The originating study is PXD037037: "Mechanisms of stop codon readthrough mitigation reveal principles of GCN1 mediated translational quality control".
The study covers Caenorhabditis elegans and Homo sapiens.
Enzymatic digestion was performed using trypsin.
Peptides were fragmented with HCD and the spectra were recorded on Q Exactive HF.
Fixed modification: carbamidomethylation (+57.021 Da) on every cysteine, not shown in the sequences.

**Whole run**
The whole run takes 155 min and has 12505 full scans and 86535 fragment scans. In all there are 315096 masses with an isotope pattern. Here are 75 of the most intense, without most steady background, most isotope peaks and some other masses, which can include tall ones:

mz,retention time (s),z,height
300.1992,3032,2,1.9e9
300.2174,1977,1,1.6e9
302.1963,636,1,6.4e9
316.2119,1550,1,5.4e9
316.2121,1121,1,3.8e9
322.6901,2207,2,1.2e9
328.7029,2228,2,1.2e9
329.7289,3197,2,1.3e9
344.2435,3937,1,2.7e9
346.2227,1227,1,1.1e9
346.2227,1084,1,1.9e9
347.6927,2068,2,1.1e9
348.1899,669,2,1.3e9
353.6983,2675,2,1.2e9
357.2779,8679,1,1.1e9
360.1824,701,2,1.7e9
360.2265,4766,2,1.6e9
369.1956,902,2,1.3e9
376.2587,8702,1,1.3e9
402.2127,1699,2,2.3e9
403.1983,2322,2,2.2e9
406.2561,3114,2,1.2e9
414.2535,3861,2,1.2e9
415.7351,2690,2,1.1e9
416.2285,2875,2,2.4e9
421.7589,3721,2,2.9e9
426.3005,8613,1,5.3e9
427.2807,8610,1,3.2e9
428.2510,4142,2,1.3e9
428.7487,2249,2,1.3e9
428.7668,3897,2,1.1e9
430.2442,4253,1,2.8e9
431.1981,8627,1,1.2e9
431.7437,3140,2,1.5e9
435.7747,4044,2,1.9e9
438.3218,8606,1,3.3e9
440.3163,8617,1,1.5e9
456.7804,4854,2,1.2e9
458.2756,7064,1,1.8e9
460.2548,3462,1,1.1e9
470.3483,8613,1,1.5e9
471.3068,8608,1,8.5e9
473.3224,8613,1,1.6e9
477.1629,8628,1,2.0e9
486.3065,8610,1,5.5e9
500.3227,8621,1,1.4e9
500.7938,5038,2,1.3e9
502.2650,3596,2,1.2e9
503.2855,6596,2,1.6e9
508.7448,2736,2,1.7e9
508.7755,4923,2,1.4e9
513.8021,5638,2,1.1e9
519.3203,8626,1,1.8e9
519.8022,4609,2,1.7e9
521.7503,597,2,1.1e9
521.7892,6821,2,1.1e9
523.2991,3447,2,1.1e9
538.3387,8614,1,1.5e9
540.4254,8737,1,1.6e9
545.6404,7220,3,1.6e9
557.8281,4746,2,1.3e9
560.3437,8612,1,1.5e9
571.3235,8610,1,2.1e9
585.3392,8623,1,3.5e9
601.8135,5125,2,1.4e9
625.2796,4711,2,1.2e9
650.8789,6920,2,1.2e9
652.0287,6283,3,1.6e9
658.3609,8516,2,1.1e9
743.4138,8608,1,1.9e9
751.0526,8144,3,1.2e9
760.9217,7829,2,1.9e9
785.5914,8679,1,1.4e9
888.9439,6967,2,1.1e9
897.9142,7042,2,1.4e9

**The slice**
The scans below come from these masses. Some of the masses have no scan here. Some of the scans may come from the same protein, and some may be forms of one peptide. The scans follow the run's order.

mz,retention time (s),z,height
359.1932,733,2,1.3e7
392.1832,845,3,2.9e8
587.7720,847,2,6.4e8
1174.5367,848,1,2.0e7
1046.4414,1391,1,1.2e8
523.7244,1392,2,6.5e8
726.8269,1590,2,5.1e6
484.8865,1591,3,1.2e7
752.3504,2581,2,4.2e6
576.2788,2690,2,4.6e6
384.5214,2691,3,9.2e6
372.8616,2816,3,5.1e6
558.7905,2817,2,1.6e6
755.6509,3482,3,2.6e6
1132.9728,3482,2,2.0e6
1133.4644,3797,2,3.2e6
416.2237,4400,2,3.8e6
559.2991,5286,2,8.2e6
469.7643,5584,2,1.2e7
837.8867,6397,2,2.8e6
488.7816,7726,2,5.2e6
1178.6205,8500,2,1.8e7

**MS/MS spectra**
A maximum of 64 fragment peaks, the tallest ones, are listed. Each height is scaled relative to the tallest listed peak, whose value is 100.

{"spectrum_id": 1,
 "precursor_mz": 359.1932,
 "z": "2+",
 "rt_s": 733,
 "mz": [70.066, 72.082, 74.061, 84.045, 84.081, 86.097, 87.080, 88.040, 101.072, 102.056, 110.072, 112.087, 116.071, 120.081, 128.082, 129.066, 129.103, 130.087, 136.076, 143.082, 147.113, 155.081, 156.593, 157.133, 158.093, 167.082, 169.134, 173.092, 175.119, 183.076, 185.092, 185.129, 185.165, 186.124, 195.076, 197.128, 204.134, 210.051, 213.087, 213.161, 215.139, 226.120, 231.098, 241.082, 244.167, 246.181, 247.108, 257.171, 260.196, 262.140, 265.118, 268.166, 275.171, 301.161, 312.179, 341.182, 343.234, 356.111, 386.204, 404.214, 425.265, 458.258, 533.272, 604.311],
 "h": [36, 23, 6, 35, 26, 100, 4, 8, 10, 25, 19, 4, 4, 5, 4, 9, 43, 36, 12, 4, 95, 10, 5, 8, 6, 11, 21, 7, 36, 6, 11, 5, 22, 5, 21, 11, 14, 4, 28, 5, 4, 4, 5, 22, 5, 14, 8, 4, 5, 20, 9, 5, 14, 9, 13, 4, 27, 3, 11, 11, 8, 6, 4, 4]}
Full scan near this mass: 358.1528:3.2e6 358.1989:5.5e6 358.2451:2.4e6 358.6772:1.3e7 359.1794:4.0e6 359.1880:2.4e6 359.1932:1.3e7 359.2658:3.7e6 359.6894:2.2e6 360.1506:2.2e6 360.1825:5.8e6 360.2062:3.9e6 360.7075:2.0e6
Annotation: 86.097 is imm(L/I); 147.113 is y1+; 129.103 is y1-H2O+; 130.087 is y1-NH3+; 84.045 is imm(E-H2O); 84.081 is imm(K-NH3); 102.056 is a1+; 275.171 is y3+; 204.134 is y2+; 386.204 is y4-H2O+; 404.214 is y4+; 173.092 is a2+; 183.076 is b2-H2O+; 186.124 is y2-H2O+
Suggested sequence: EAIEAGK [0.70]; else anything else [0.30]
Source protein: MICOS complex subunit MIC60-2 (immt-2, Q9XXN2), if the peptide is right

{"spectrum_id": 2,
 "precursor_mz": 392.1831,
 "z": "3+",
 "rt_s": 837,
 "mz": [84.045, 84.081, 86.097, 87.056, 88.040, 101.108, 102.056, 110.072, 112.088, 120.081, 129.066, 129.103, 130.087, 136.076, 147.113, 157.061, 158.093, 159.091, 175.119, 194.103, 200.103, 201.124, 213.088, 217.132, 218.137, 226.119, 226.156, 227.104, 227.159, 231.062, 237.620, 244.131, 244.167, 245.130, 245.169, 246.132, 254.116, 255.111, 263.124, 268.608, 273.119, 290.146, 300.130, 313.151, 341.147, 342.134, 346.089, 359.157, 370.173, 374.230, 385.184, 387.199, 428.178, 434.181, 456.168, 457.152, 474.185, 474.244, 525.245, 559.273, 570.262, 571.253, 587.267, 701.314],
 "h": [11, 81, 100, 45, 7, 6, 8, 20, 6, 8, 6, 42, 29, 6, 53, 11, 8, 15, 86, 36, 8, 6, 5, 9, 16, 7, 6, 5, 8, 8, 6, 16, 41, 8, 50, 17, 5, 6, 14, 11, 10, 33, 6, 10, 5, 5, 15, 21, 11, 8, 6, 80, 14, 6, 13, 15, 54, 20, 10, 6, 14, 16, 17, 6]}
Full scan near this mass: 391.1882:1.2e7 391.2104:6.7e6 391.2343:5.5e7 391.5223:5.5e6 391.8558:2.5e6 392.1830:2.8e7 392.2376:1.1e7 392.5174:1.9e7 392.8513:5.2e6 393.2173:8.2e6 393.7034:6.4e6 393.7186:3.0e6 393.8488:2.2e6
Annotation: 86.097 is imm(L/I); 175.119 is y1+; 84.081 is imm(K-NH3); 387.199 is y3+; 474.185 is b4+; 87.056 is imm(N); 194.103 is y3++; 290.146 is y2+; 359.157 is b3+; 587.267 is b5+; 244.131 is b2+; 571.253 is y5-NH3+; 346.089 is int DDD; 457.152 is b4-NH3+; 570.262 is y5-H2O+; 456.168 is b4-H2O+; 370.173 is y3-NH3+; 273.119 is y2-NH3+; 158.093 is y1-NH3+; 231.062 is int DD; 88.040 is imm(D); 226.119 is b2-H2O+; 559.273 is a5+; 112.088 is imm(R-NH3); 701.314 is b6+; 237.620 is y4++; 101.108 is a1+; 341.147 is b3-H2O+; 213.088 is int PD; 227.104 is b2-NH3+; 342.134 is b3-NH3+
Suggested sequence: KDDDLNSPDR [0.99]
Source protein: Secreted protein (perm-2, O44145)

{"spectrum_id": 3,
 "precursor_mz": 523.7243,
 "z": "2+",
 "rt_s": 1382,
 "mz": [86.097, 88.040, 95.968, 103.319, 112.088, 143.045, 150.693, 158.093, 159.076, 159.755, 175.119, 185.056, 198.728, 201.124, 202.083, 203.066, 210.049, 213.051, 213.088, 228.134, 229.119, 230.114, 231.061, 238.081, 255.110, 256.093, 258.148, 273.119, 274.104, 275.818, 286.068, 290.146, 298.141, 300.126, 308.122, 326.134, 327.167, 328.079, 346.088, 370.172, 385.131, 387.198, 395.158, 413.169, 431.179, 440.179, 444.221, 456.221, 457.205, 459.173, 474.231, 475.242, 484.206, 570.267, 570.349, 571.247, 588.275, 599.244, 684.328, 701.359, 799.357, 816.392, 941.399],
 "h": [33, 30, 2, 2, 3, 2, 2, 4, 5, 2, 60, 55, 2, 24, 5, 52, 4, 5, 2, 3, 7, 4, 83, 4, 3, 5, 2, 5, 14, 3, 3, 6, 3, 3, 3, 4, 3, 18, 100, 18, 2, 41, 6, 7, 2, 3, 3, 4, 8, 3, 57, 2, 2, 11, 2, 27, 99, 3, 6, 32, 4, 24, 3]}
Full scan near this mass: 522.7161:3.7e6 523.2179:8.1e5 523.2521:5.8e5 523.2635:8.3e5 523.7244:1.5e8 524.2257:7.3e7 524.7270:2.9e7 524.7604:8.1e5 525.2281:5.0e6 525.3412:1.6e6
Relative to scan 2, the neutral mass is about 128.09 Da lighter. The peaks in common include scan 2's y1+, y2+ and y3+. Shifted by that mass: that scan's b3+ to 231.061 (b2+ here), b4+ to 346.088 (b3+ here), b5+ to 459.173 (b4+ here).
Annotation: 346.088 is b3+; 588.275 is y5+; 231.061 is b2+; 175.119 is y1+; 474.231 is y4+; 203.066 is a2+; 387.198 is y3+; 86.097 is imm(L/I); 701.359 is y6+; 88.040 is a1+; 571.247 is y5-NH3+; 201.124 is int DL-CO; 816.392 is y7+; 370.172 is y3-NH3+; 328.079 is b3-H2O+; 570.267 is y5-H2O+; 457.205 is y4-NH3+; 229.119 is int DL; 290.146 is y2+; 684.328 is y6-NH3+; 273.119 is y2-NH3+; 202.083 is int NS; 213.051 is b2-H2O+; 799.357 is y7-NH3+; 456.221 is y4-H2O+; 158.093 is y1-NH3+; 459.173 is b4+; 112.088 is imm(R-NH3); 228.134 is int LN; 431.179 is a4+; 213.088 is int PD
Suggested sequence: DDDLNSPDR [0.99]
Source protein: Secreted protein (perm-2, O44145)

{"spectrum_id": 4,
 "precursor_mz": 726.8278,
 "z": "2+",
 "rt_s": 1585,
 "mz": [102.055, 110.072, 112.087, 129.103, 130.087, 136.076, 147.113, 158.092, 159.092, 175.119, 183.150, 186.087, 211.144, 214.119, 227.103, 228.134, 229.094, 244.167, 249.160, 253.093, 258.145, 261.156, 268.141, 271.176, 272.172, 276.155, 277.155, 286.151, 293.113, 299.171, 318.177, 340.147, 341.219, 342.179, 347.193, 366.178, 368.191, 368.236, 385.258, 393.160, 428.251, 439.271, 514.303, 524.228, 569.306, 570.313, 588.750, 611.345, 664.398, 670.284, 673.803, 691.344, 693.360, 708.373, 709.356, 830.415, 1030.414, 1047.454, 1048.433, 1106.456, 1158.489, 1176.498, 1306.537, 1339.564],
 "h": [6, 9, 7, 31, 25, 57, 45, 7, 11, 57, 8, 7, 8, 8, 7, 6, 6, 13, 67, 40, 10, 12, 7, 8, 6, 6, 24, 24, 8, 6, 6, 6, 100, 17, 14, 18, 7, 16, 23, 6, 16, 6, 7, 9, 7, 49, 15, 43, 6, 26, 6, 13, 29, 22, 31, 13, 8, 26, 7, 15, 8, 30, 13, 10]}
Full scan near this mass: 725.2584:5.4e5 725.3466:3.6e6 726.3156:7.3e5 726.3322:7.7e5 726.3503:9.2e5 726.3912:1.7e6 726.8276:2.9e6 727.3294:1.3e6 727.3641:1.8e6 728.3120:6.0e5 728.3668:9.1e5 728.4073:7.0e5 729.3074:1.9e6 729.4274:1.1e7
Annotation: 249.160 is a2+; 136.076 is imm(Y); 147.113 is y1+; 129.103 is y1-H2O+; 1176.498 is y10+; 670.284 is y11++; 1047.454 is y9+; 130.087 is y1-NH3+; 277.155 is b2+; 588.750 is y10++; 1106.456 is b9+; 347.193 is y3+; 1306.537 is b11+; 258.145 is y2-H2O+; 1339.564 is y11+; 524.228 is y9++; 1158.489 is y10-H2O+; 112.087 is imm(R-NH3); 276.155 is y2+; 102.055 is imm(E)
Suggested sequence: LYEGCPRDDAEK [0.99]
Source protein: CUB_2 domain-containing protein (B0024.4, Q17420)

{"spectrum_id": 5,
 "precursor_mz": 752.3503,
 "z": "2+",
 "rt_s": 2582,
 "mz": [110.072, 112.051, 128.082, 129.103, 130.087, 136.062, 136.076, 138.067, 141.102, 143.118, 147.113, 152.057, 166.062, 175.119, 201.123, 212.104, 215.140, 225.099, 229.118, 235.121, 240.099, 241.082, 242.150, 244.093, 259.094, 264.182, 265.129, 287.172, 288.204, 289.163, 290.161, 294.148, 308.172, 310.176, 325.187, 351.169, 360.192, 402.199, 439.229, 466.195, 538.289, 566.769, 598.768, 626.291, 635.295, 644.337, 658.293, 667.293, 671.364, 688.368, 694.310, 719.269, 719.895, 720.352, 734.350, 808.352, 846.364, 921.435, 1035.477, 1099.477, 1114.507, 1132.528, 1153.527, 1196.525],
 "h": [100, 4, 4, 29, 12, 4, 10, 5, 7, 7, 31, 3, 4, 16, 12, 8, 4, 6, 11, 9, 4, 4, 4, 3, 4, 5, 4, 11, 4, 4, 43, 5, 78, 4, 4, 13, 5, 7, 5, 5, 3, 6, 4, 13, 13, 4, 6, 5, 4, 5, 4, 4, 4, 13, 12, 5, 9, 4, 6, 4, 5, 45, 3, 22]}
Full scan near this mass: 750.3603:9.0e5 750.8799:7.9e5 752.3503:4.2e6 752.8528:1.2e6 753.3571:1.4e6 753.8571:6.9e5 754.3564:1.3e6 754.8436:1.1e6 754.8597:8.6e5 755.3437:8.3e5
Annotation: 110.072 is imm(H); 308.172 is b3+; 1132.528 is y10-CH4SO+; 290.161 is b3-H2O+; 147.113 is y1+; 129.103 is y1-H2O+; 1196.525 is y10+; 720.352 is precursor-CH4SO++; 351.169 is y3+; 635.295 is y11-CH4SO++; 130.087 is y1-NH3+; 287.172 is y3-CH4SO+; 136.076 is imm(Y); 235.121 is int HP; 212.104 is int PN; 143.118 is a2+; 402.199 is y4-CH4SO+; 1035.477 is y9-CH4SO+; 566.769 is y10-CH4SO++; 658.293 is y11-H2O++; 808.352 is y7-CH4SO+; 439.229 is int PNLN; 466.195 is y4+; 667.293 is y11++; 294.148 is y2+; 325.187 is int PNL; 1099.477 is y9+; 598.768 is y10++; 921.435 is y8-CH4SO+; 1153.527 is b10+
Suggested sequence: AVHPNLNYEDGM(+15.99)K [0.99]
Source protein: MICOS complex subunit MIC60-2 (immt-2, Q9XXN2)

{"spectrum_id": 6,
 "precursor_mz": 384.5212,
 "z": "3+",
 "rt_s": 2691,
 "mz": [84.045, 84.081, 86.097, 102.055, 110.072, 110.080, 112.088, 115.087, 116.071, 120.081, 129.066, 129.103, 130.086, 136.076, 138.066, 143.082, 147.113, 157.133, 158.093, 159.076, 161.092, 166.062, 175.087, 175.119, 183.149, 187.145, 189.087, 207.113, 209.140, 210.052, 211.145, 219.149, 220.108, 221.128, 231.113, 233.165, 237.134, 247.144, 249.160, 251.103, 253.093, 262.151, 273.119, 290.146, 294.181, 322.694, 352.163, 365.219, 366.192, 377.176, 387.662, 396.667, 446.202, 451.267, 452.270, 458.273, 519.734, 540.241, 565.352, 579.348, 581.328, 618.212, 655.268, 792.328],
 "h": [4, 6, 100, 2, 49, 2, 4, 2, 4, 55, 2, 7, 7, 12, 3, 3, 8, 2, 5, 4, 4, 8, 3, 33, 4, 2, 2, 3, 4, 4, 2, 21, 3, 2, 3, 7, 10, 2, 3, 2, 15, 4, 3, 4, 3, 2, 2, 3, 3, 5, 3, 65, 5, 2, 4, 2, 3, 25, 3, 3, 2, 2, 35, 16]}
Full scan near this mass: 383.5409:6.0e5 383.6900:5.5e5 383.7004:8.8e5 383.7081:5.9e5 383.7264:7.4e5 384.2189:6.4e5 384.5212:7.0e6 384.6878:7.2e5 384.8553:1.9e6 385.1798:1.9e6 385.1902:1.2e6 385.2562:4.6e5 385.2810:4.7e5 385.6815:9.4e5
Annotation: 86.097 is imm(L/I); 396.667 is y6++; 120.081 is imm(F); 110.072 is imm(H); 655.268 is y5+; 175.119 is y1+; 540.241 is y4+; 219.149 is int FV-CO; 792.328 is y6+; 253.093 is int HD; 136.076 is imm(Y); 237.134 is int VH; 233.165 is a2+; 377.176 is y3+; 158.093 is y1-NH3+; 446.202 is y7++; 112.088 is imm(R-NH3); 290.146 is y2+; 209.140 is int VH-CO; 519.734 is y8++; 273.119 is y2-NH3+; 387.662 is y6-H2O++; 247.144 is int FV; 352.163 is int VHD; 251.103 is int YS
Suggested sequence: IFVHDYSDR [0.99]
Source protein: MICOS complex subunit MIC60-2 (immt-2, Q9XXN2)

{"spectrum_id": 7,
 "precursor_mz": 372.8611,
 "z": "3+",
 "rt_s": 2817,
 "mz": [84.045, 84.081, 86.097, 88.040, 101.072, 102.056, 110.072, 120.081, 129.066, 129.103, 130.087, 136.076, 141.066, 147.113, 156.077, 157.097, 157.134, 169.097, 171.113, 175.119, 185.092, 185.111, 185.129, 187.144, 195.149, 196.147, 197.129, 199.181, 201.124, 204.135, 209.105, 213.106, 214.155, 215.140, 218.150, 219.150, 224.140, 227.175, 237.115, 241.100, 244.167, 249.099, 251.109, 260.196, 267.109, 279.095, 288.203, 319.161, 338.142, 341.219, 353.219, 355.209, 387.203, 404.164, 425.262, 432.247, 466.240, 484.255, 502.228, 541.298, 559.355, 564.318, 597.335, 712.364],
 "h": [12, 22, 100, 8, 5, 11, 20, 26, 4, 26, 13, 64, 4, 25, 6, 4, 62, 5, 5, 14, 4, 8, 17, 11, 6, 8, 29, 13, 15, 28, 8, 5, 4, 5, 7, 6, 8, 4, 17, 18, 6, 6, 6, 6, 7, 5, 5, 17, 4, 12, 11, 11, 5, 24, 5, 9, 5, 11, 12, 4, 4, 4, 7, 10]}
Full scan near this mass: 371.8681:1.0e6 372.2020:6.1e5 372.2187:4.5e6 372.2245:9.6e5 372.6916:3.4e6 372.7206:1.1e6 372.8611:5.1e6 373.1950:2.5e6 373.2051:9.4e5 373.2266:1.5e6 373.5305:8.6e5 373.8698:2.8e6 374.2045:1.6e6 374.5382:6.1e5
Annotation: 86.097 is imm(L/I); 136.076 is imm(Y); 129.103 is y1-H2O+; 147.113 is y1+; 84.081 is imm(K-NH3); 110.072 is imm(H); 201.124 is y2-NH3+; 130.087 is y1-NH3+; 502.228 is b4-H2O+; 84.045 is imm(E-H2O); 102.056 is imm(E); 355.209 is y3+; 484.255 is y4+; 712.364 is y6+; 224.140 is b2-H2O+; 88.040 is imm(D); 597.335 is y5+; 218.150 is y2+; 466.240 is y4-H2O+; 101.072 is a1+; 387.203 is b3-H2O+; 214.155 is a2+
Suggested sequence: QLYDIEHAK [0.99]
Source protein: MICOS complex subunit MIC60-2 (immt-2, Q9XXN2)

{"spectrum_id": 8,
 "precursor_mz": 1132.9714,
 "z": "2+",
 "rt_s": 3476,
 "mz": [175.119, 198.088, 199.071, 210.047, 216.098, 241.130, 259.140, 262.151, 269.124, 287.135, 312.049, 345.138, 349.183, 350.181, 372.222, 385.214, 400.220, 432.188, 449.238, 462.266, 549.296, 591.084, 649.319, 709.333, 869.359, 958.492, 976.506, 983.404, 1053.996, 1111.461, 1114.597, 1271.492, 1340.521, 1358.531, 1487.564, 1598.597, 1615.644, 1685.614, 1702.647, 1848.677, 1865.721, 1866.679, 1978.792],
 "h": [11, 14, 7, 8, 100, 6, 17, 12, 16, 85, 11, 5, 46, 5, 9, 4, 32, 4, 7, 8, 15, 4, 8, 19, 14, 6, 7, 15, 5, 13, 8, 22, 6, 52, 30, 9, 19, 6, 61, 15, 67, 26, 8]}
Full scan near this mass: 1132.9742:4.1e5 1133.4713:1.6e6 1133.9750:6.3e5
Annotation: 216.098 is b2+; 287.135 is b3+; 1865.721 is y15+; 1702.647 is y14+; 1358.531 is y11+; 349.183 is y3+; 400.220 is b4+; 1487.564 is y12+; 1271.492 is y10+; 709.333 is y6+; 259.140 is a3+; 269.124 is b3-H2O+; 549.296 is y5+; 983.404 is y8+; 1848.677 is y15-NH3+; 198.088 is b2-H2O+; 869.359 is y7+; 1111.461 is y9+; 262.151 is y2+; 175.119 is y1+; 372.222 is a4+; 1598.597 is y13-NH3+; 462.266 is y4+; 1978.792 is y16+; 449.238 is int TAIY; 199.071 is b2-NH3+; 1685.614 is y14-NH3+; 1340.521 is y11-H2O+; 345.138 is int SQE
Suggested sequence: NTAIYSQESCQNCCSISSR [0.99]
Source protein: Secreted protein (perm-2, O44145)

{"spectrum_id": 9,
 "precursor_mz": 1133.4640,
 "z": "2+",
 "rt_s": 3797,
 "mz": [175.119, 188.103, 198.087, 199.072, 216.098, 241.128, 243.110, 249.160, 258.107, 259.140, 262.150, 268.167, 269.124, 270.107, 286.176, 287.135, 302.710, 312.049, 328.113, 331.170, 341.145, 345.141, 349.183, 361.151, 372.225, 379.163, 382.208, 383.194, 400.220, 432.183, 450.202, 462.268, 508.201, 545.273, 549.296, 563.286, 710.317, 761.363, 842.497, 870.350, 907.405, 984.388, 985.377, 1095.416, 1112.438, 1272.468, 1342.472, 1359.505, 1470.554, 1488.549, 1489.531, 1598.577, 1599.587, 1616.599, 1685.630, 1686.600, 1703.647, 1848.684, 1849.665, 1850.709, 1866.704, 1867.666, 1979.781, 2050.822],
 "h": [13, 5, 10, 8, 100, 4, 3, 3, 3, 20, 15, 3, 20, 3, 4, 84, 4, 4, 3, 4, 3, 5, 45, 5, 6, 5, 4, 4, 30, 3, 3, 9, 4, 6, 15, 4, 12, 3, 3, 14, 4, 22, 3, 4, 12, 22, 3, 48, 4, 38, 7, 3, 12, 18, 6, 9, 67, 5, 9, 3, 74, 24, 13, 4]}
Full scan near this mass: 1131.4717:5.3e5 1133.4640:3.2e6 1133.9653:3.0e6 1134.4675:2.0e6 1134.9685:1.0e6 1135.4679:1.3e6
Annotation: 216.098 is b2+; 287.135 is b3+; 1866.704 is y15+; 1703.647 is y14+; 1359.505 is y11+; 349.183 is y3+; 1488.549 is y12+; 400.220 is b4+; 984.388 is y8+; 1272.468 is y10+; 269.124 is b3-H2O+; 259.140 is a3+; 1616.599 is y13+; 262.150 is y2+; 549.296 is y5+; 175.119 is y1+; 1979.781 is y16+; 1599.587 is y13-NH3+; 1112.438 is y9+; 198.087 is b2-H2O+; 1849.665 is y15-NH3+; 462.268 is y4+; 1686.600 is y14-NH3+; 199.072 is b2-NH3+; 372.225 is a4+; 1685.630 is y14-H2O+; 545.273 is b5-H2O+; 379.163 is int YSQ; 345.141 is int SQE; 361.151 is int CSI; 1848.684 is y15-H2O+; 188.103 is a2+; 563.286 is b5+; 286.176 is int TAI; 383.194 is b4-NH3+; 1470.554 is y12-H2O+; 907.405 is b8+; 1095.416 is y9-NH3+; 382.208 is b4-H2O+; 508.201 is int YSQE; 331.170 is y3-H2O+; 2050.822 is y17+; 268.167 is int TAI-H2O; 1598.577 is y13-H2O+; 270.107 is b3-NH3+; 258.107 is int QE; 1342.472 is y11-NH3+
Suggested sequence: NTAIYSQESCQN(+0.98)CCSISSR [0.50]; else anything else [0.50]
Source protein: Secreted protein (perm-2, O44145), if the peptide is right

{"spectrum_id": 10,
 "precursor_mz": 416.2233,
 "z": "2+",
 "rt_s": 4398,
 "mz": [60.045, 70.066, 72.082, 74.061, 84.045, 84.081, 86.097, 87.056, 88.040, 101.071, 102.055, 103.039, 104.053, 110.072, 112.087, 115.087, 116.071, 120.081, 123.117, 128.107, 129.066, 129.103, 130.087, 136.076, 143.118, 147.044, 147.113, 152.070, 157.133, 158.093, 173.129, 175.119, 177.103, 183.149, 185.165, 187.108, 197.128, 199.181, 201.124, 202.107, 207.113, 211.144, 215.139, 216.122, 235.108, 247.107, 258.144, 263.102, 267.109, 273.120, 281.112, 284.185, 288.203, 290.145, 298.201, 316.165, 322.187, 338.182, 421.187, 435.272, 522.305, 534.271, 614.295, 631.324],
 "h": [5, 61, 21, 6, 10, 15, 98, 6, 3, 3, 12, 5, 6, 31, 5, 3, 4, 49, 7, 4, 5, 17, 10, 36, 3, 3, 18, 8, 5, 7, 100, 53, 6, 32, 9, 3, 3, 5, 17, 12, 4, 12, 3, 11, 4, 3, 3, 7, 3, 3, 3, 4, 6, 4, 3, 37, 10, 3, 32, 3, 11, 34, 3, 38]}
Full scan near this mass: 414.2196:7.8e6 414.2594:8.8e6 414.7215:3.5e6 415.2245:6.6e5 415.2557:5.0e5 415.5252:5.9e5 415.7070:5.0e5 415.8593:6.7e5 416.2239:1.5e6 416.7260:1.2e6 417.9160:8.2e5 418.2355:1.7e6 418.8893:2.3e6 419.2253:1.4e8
Annotation: 173.129 is a2+; 86.097 is imm(L/I); 70.066 is imm(P); 175.119 is y1+; 631.324 is y5+; 316.165 is y5++; 534.271 is y4+; 421.187 is y3+; 183.149 is int LP-CO; 201.124 is b2+; 211.144 is int LP; 158.093 is y1-NH3+; 104.053 is imm(M); 60.045 is a1+; 112.087 is imm(R-NH3); 290.145 is y2+; 88.040 is imm(D); 614.295 is y5-NH3+; 273.120 is y2-NH3+
Suggested sequence: SLPLMDR [0.90]
Source protein: Protein lgg-2 (lgg-2, Q23536)

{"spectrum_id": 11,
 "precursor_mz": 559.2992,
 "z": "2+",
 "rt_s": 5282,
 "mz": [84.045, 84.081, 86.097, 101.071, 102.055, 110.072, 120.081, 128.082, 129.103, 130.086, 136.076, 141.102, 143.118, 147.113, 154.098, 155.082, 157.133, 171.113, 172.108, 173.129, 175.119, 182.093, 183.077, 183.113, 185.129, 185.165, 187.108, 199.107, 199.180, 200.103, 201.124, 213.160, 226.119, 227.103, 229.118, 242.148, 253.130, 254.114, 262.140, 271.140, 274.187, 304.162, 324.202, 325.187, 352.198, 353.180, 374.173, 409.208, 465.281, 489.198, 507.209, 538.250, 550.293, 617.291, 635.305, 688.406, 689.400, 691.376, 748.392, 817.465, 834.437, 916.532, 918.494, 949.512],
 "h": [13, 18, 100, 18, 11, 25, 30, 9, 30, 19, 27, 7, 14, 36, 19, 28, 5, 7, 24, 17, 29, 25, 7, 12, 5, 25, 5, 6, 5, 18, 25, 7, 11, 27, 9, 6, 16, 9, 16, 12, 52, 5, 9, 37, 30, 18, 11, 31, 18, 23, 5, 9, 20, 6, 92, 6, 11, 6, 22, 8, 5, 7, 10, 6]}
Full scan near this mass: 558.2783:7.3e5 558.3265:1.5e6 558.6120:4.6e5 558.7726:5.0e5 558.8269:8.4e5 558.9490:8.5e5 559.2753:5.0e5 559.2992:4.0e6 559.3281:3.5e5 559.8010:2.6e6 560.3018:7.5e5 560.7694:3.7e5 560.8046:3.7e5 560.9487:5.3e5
Annotation: 86.097 is imm(L/I); 635.305 is y5+; 147.113 is y1+; 409.208 is y3+; 120.081 is imm(F); 129.103 is y1-H2O+; 352.198 is b4-H2O+; 227.103 is int PE; 185.165 is int VI-CO; 182.093 is b2-H2O+; 172.108 is a2+; 489.198 is int PEFD; 748.392 is y6+; 550.293 is precursor-H2O++; 130.086 is y1-NH3+; 101.071 is a1+; 200.103 is b2+; 84.081 is imm(K-NH3); 465.281 is b5-H2O+; 353.180 is b4-NH3+; 262.140 is y2+; 253.130 is b3-H2O+; 143.118 is int AV-CO; 84.045 is imm(E-H2O); 271.140 is b3+; 102.055 is imm(E); 374.173 is int PEF; 918.494 is y8+; 254.114 is b3-NH3+; 538.250 is y4+; 171.113 is int AV; 213.160 is int VI; 183.077 is b2-NH3+; 617.291 is y5-H2O+; 199.107 is int PE-CO; 691.376 is b7-H2O+; 242.148 is int AAV
Suggested sequence: QAAVIPEFDK [0.99]
Source protein: MICOS complex subunit MIC60-2 (immt-2, Q9XXN2)

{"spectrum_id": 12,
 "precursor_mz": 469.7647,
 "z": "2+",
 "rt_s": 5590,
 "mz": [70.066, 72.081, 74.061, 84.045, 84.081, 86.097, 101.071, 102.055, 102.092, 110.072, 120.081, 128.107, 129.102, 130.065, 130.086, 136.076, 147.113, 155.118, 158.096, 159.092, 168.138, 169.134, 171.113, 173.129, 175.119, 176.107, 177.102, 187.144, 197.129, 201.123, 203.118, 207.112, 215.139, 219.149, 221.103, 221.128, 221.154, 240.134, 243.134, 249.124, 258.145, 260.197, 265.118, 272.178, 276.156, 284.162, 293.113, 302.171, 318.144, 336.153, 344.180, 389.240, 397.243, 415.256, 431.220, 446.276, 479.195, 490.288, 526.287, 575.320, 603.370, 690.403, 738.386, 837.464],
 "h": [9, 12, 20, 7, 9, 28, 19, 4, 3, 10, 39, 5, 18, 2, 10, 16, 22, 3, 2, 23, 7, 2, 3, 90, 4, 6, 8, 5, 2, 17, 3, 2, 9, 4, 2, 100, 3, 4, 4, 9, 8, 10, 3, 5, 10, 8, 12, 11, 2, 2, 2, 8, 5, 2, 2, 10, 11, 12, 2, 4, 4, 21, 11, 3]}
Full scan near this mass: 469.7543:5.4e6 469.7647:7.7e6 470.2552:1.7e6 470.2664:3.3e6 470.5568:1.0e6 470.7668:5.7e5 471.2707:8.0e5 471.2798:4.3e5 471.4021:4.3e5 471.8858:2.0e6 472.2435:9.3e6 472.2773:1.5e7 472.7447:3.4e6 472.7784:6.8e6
Annotation: 221.128 is a2+; 173.129 is int SL-CO; 120.081 is imm(F); 86.097 is imm(L/I); 147.113 is y1+; 690.403 is y6+; 74.061 is a1+; 129.102 is y1-H2O+; 201.123 is int SL; 490.288 is y4+; 302.171 is int SLT; 276.156 is y2+; 130.086 is y1-NH3+; 84.081 is imm(K-NH3); 215.139 is int LT; 249.124 is b2+; 258.145 is y2-H2O+; 389.240 is y3+; 284.162 is int SLT-H2O; 84.045 is imm(E-H2O); 187.144 is int LT-CO; 603.370 is y5+; 243.134 is int LE; 102.055 is imm(E); 837.464 is y7+; 344.180 is int TLE; 197.129 is int LT-H2O; 415.256 is int SLTL; 318.144 is b3-H2O+; 336.153 is b3+
Suggested sequence: TFSLTLEK [0.99]
Source protein: Isocitrate dehydrogenase [NADP] (idh-2, O17643)

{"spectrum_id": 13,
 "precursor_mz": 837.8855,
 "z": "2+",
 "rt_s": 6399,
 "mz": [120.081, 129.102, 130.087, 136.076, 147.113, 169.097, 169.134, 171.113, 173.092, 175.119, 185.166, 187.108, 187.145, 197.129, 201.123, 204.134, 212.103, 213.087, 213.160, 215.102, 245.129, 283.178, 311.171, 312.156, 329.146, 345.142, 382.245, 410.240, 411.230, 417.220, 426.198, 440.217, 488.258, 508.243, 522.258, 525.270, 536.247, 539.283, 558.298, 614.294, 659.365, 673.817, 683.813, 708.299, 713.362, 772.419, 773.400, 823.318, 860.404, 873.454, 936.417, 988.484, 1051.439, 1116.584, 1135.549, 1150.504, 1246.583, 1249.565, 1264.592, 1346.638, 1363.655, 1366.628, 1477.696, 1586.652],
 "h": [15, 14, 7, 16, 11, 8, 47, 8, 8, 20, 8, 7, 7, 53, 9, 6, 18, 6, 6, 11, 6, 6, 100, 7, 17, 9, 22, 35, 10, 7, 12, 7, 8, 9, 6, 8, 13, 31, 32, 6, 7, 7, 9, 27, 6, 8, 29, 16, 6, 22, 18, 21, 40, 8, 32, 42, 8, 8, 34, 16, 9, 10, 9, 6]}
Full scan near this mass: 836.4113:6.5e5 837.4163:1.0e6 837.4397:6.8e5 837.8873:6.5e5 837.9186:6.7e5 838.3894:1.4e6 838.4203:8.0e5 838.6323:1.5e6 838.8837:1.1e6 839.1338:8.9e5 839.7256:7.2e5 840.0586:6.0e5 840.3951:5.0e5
Annotation: 311.171 is int NPV; 1150.504 is y10+; 1051.439 is y9+; 410.240 is int NPVV; 708.299 is y6+; 175.119 is y1+; 936.417 is y8+; 329.146 is b3+; 823.318 is y7+; 1346.638 is y12+; 536.247 is y4+; 426.198 is b4+; 215.102 is b2+; 508.243 is b5-NH3+; 1249.565 is y11+; 525.270 is b5+; 673.817 is y12++; 187.108 is a2+
Suggested sequence: VDNPVVDLDGDEMTR [0.99]
Source protein: Isocitrate dehydrogenase [NADP] (idh-2, O17643)

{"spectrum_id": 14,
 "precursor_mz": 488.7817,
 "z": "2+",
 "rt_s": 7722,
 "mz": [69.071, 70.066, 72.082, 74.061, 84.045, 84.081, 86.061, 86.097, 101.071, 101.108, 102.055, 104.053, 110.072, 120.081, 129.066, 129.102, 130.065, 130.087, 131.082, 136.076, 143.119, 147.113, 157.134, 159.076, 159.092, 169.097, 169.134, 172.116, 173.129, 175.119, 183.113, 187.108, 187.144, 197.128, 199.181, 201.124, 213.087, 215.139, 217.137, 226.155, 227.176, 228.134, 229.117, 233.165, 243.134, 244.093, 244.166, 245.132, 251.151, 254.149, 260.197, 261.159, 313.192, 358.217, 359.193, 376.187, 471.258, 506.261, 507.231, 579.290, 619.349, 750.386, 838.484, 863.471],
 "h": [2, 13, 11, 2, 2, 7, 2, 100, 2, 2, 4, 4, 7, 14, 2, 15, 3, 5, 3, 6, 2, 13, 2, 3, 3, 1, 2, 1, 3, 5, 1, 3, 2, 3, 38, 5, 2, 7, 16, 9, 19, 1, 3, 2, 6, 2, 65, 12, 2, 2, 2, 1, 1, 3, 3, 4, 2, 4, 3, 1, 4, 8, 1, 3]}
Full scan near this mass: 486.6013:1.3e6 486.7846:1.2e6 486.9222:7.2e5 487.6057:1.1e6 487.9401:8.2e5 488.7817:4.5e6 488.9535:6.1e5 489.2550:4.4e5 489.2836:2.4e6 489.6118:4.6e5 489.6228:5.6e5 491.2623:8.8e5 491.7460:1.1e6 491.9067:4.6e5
Annotation: 86.097 is imm(L/I); 244.166 is y2+; 199.181 is a2+; 227.176 is b2+; 217.137 is int LM-CO; 129.102 is y1-H2O+; 120.081 is imm(F); 147.113 is y1+; 70.066 is imm(P); 245.132 is int LM; 226.155 is y2-H2O+; 750.386 is y6+; 84.081 is imm(K-NH3); 130.087 is y1-NH3+; 104.053 is imm(M); 506.261 is y4+; 619.349 is y5+; 376.187 is int IFD; 863.471 is y7+; 358.217 is b3+; 507.231 is int MIFD; 359.193 is y3+; 101.108 is imm(K); 233.165 is int IF-CO; 213.087 is int DP; 261.159 is int IF
Suggested sequence: ILMIFDPK [0.99]
Source protein: Secreted protein (perm-2, O44145)

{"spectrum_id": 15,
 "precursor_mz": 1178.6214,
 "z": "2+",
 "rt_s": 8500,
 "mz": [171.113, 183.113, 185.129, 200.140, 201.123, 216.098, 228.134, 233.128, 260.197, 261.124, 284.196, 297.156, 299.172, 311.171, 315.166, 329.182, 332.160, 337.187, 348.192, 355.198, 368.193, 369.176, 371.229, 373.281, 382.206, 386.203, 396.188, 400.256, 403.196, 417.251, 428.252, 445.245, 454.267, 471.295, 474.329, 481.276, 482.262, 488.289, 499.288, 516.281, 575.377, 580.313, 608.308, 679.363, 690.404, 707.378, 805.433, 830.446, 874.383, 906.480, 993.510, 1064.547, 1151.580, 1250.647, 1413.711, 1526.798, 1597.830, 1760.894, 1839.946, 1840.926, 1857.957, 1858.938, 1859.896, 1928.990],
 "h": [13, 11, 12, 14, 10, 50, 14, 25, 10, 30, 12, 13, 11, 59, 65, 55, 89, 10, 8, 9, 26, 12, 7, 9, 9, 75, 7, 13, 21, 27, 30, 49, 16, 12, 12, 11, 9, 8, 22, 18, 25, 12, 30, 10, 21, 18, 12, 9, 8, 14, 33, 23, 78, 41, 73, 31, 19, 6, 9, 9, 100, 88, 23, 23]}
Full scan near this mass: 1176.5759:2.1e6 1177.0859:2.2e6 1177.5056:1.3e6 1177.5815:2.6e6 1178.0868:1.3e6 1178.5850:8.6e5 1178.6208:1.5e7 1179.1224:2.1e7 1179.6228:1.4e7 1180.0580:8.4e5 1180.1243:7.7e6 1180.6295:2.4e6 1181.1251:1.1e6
Annotation: 1857.957 is y17+; 332.160 is int APY; 1151.580 is y11+; 386.203 is int SQVA; 1413.711 is y13+; 315.166 is int SQV; 311.171 is b3-H2O+; 329.182 is b3+; 216.098 is int SQ; 445.245 is int PYAI; 1250.647 is y12+; 993.510 is y9+; 1526.798 is y14+; 428.252 is b4+; 261.124 is int PY; 608.308 is int PYAIY; 575.377 is y5+; 233.128 is int PY-CO; 1064.547 is y10+; 1928.990 is y18+; 499.288 is b5+; 690.404 is y6+; 403.196 is int APYA; 1597.830 is y15+; 707.378 is int PYAIYV; 906.480 is y8+; 228.134 is int QV; 200.140 is int QV-CO; 171.113 is int VA; 297.156 is int SQV-H2O; 400.256 is a4+; 474.329 is y4+; 185.129 is int AI; 471.295 is a5+; 805.433 is y7+; 183.113 is b2-H2O+; 299.172 is int QVA; 481.276 is b5-H2O+; 260.197 is y2+; 201.123 is b2+; 373.281 is y3+; 1839.946 is y17-H2O+; 830.446 is b8+; 1840.926 is y17-NH3+; 482.262 is b5-NH3+; 348.192 is int YAI; 1760.894 is y16+
Suggested sequence: ISQVAPYAIYVSASTDDTTLLK [0.99]
Source protein: CUB_2 domain-containing protein (B0024.4, Q17420)

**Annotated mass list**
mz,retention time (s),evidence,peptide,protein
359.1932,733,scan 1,EAIEAGK (uncertain),"immt-2, if the peptide is right"
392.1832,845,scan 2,KDDDLNSPDR,perm-2
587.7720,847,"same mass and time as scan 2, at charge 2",KDDDLNSPDR,perm-2
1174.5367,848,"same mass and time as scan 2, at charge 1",KDDDLNSPDR,perm-2
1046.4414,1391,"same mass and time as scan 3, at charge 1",DDDLNSPDR,perm-2
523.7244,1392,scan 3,DDDLNSPDR,perm-2
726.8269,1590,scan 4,LYEGCPRDDAEK,CUB_2 domain-containing protein (Q17420)
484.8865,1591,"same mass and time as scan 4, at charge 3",LYEGCPRDDAEK,CUB_2 domain-containing protein (Q17420)
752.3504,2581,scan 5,AVHPNLNYEDGM(+15.99)K,immt-2
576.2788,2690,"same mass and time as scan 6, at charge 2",IFVHDYSDR,immt-2
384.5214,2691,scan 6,IFVHDYSDR,immt-2
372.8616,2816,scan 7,QLYDIEHAK,immt-2
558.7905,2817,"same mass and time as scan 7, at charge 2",QLYDIEHAK,immt-2
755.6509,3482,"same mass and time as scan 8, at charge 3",NTAIYSQESCQNCCSISSR,perm-2
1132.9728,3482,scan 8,NTAIYSQESCQNCCSISSR,perm-2
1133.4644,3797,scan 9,NTAIYSQESCQN(+0.98)CCSISSR (only a guess),"perm-2, if the peptide is right"
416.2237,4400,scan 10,SLPLMDR,lgg-2
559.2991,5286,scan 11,QAAVIPEFDK,immt-2
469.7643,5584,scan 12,TFSLTLEK,idh-2
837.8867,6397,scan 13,VDNPVVDLDGDEMTR,idh-2
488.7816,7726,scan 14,ILMIFDPK,perm-2
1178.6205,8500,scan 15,ISQVAPYAIYVSASTDDTTLLK,CUB_2 domain-containing protein (Q17420)

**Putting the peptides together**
- Scans 2, 3, 8 and 14: 4 peptides of Secreted protein (perm-2, O44145). These scans cover residues 136-154, 165-172 and 182-191 of its 203 residues. Scan 9 may belong here too.
- Scans 4 and 15: 2 peptides of CUB_2 domain-containing protein (B0024.4, Q17420). These scans cover residues 32-53 and 177-188 of its 390 residues.
- Scans 5, 6, 7 and 11: 4 peptides of MICOS complex subunit MIC60-2 (immt-2, Q9XXN2). These scans cover residues 275-283, 297-309, 367-376 and 407-415 of its 654 residues. Scan 1 may belong here too.
- Scans 12 and 13: 2 peptides of Isocitrate dehydrogenase [NADP] (idh-2, O17643). These scans cover residues 29-43 and 376-383 of its 435 residues.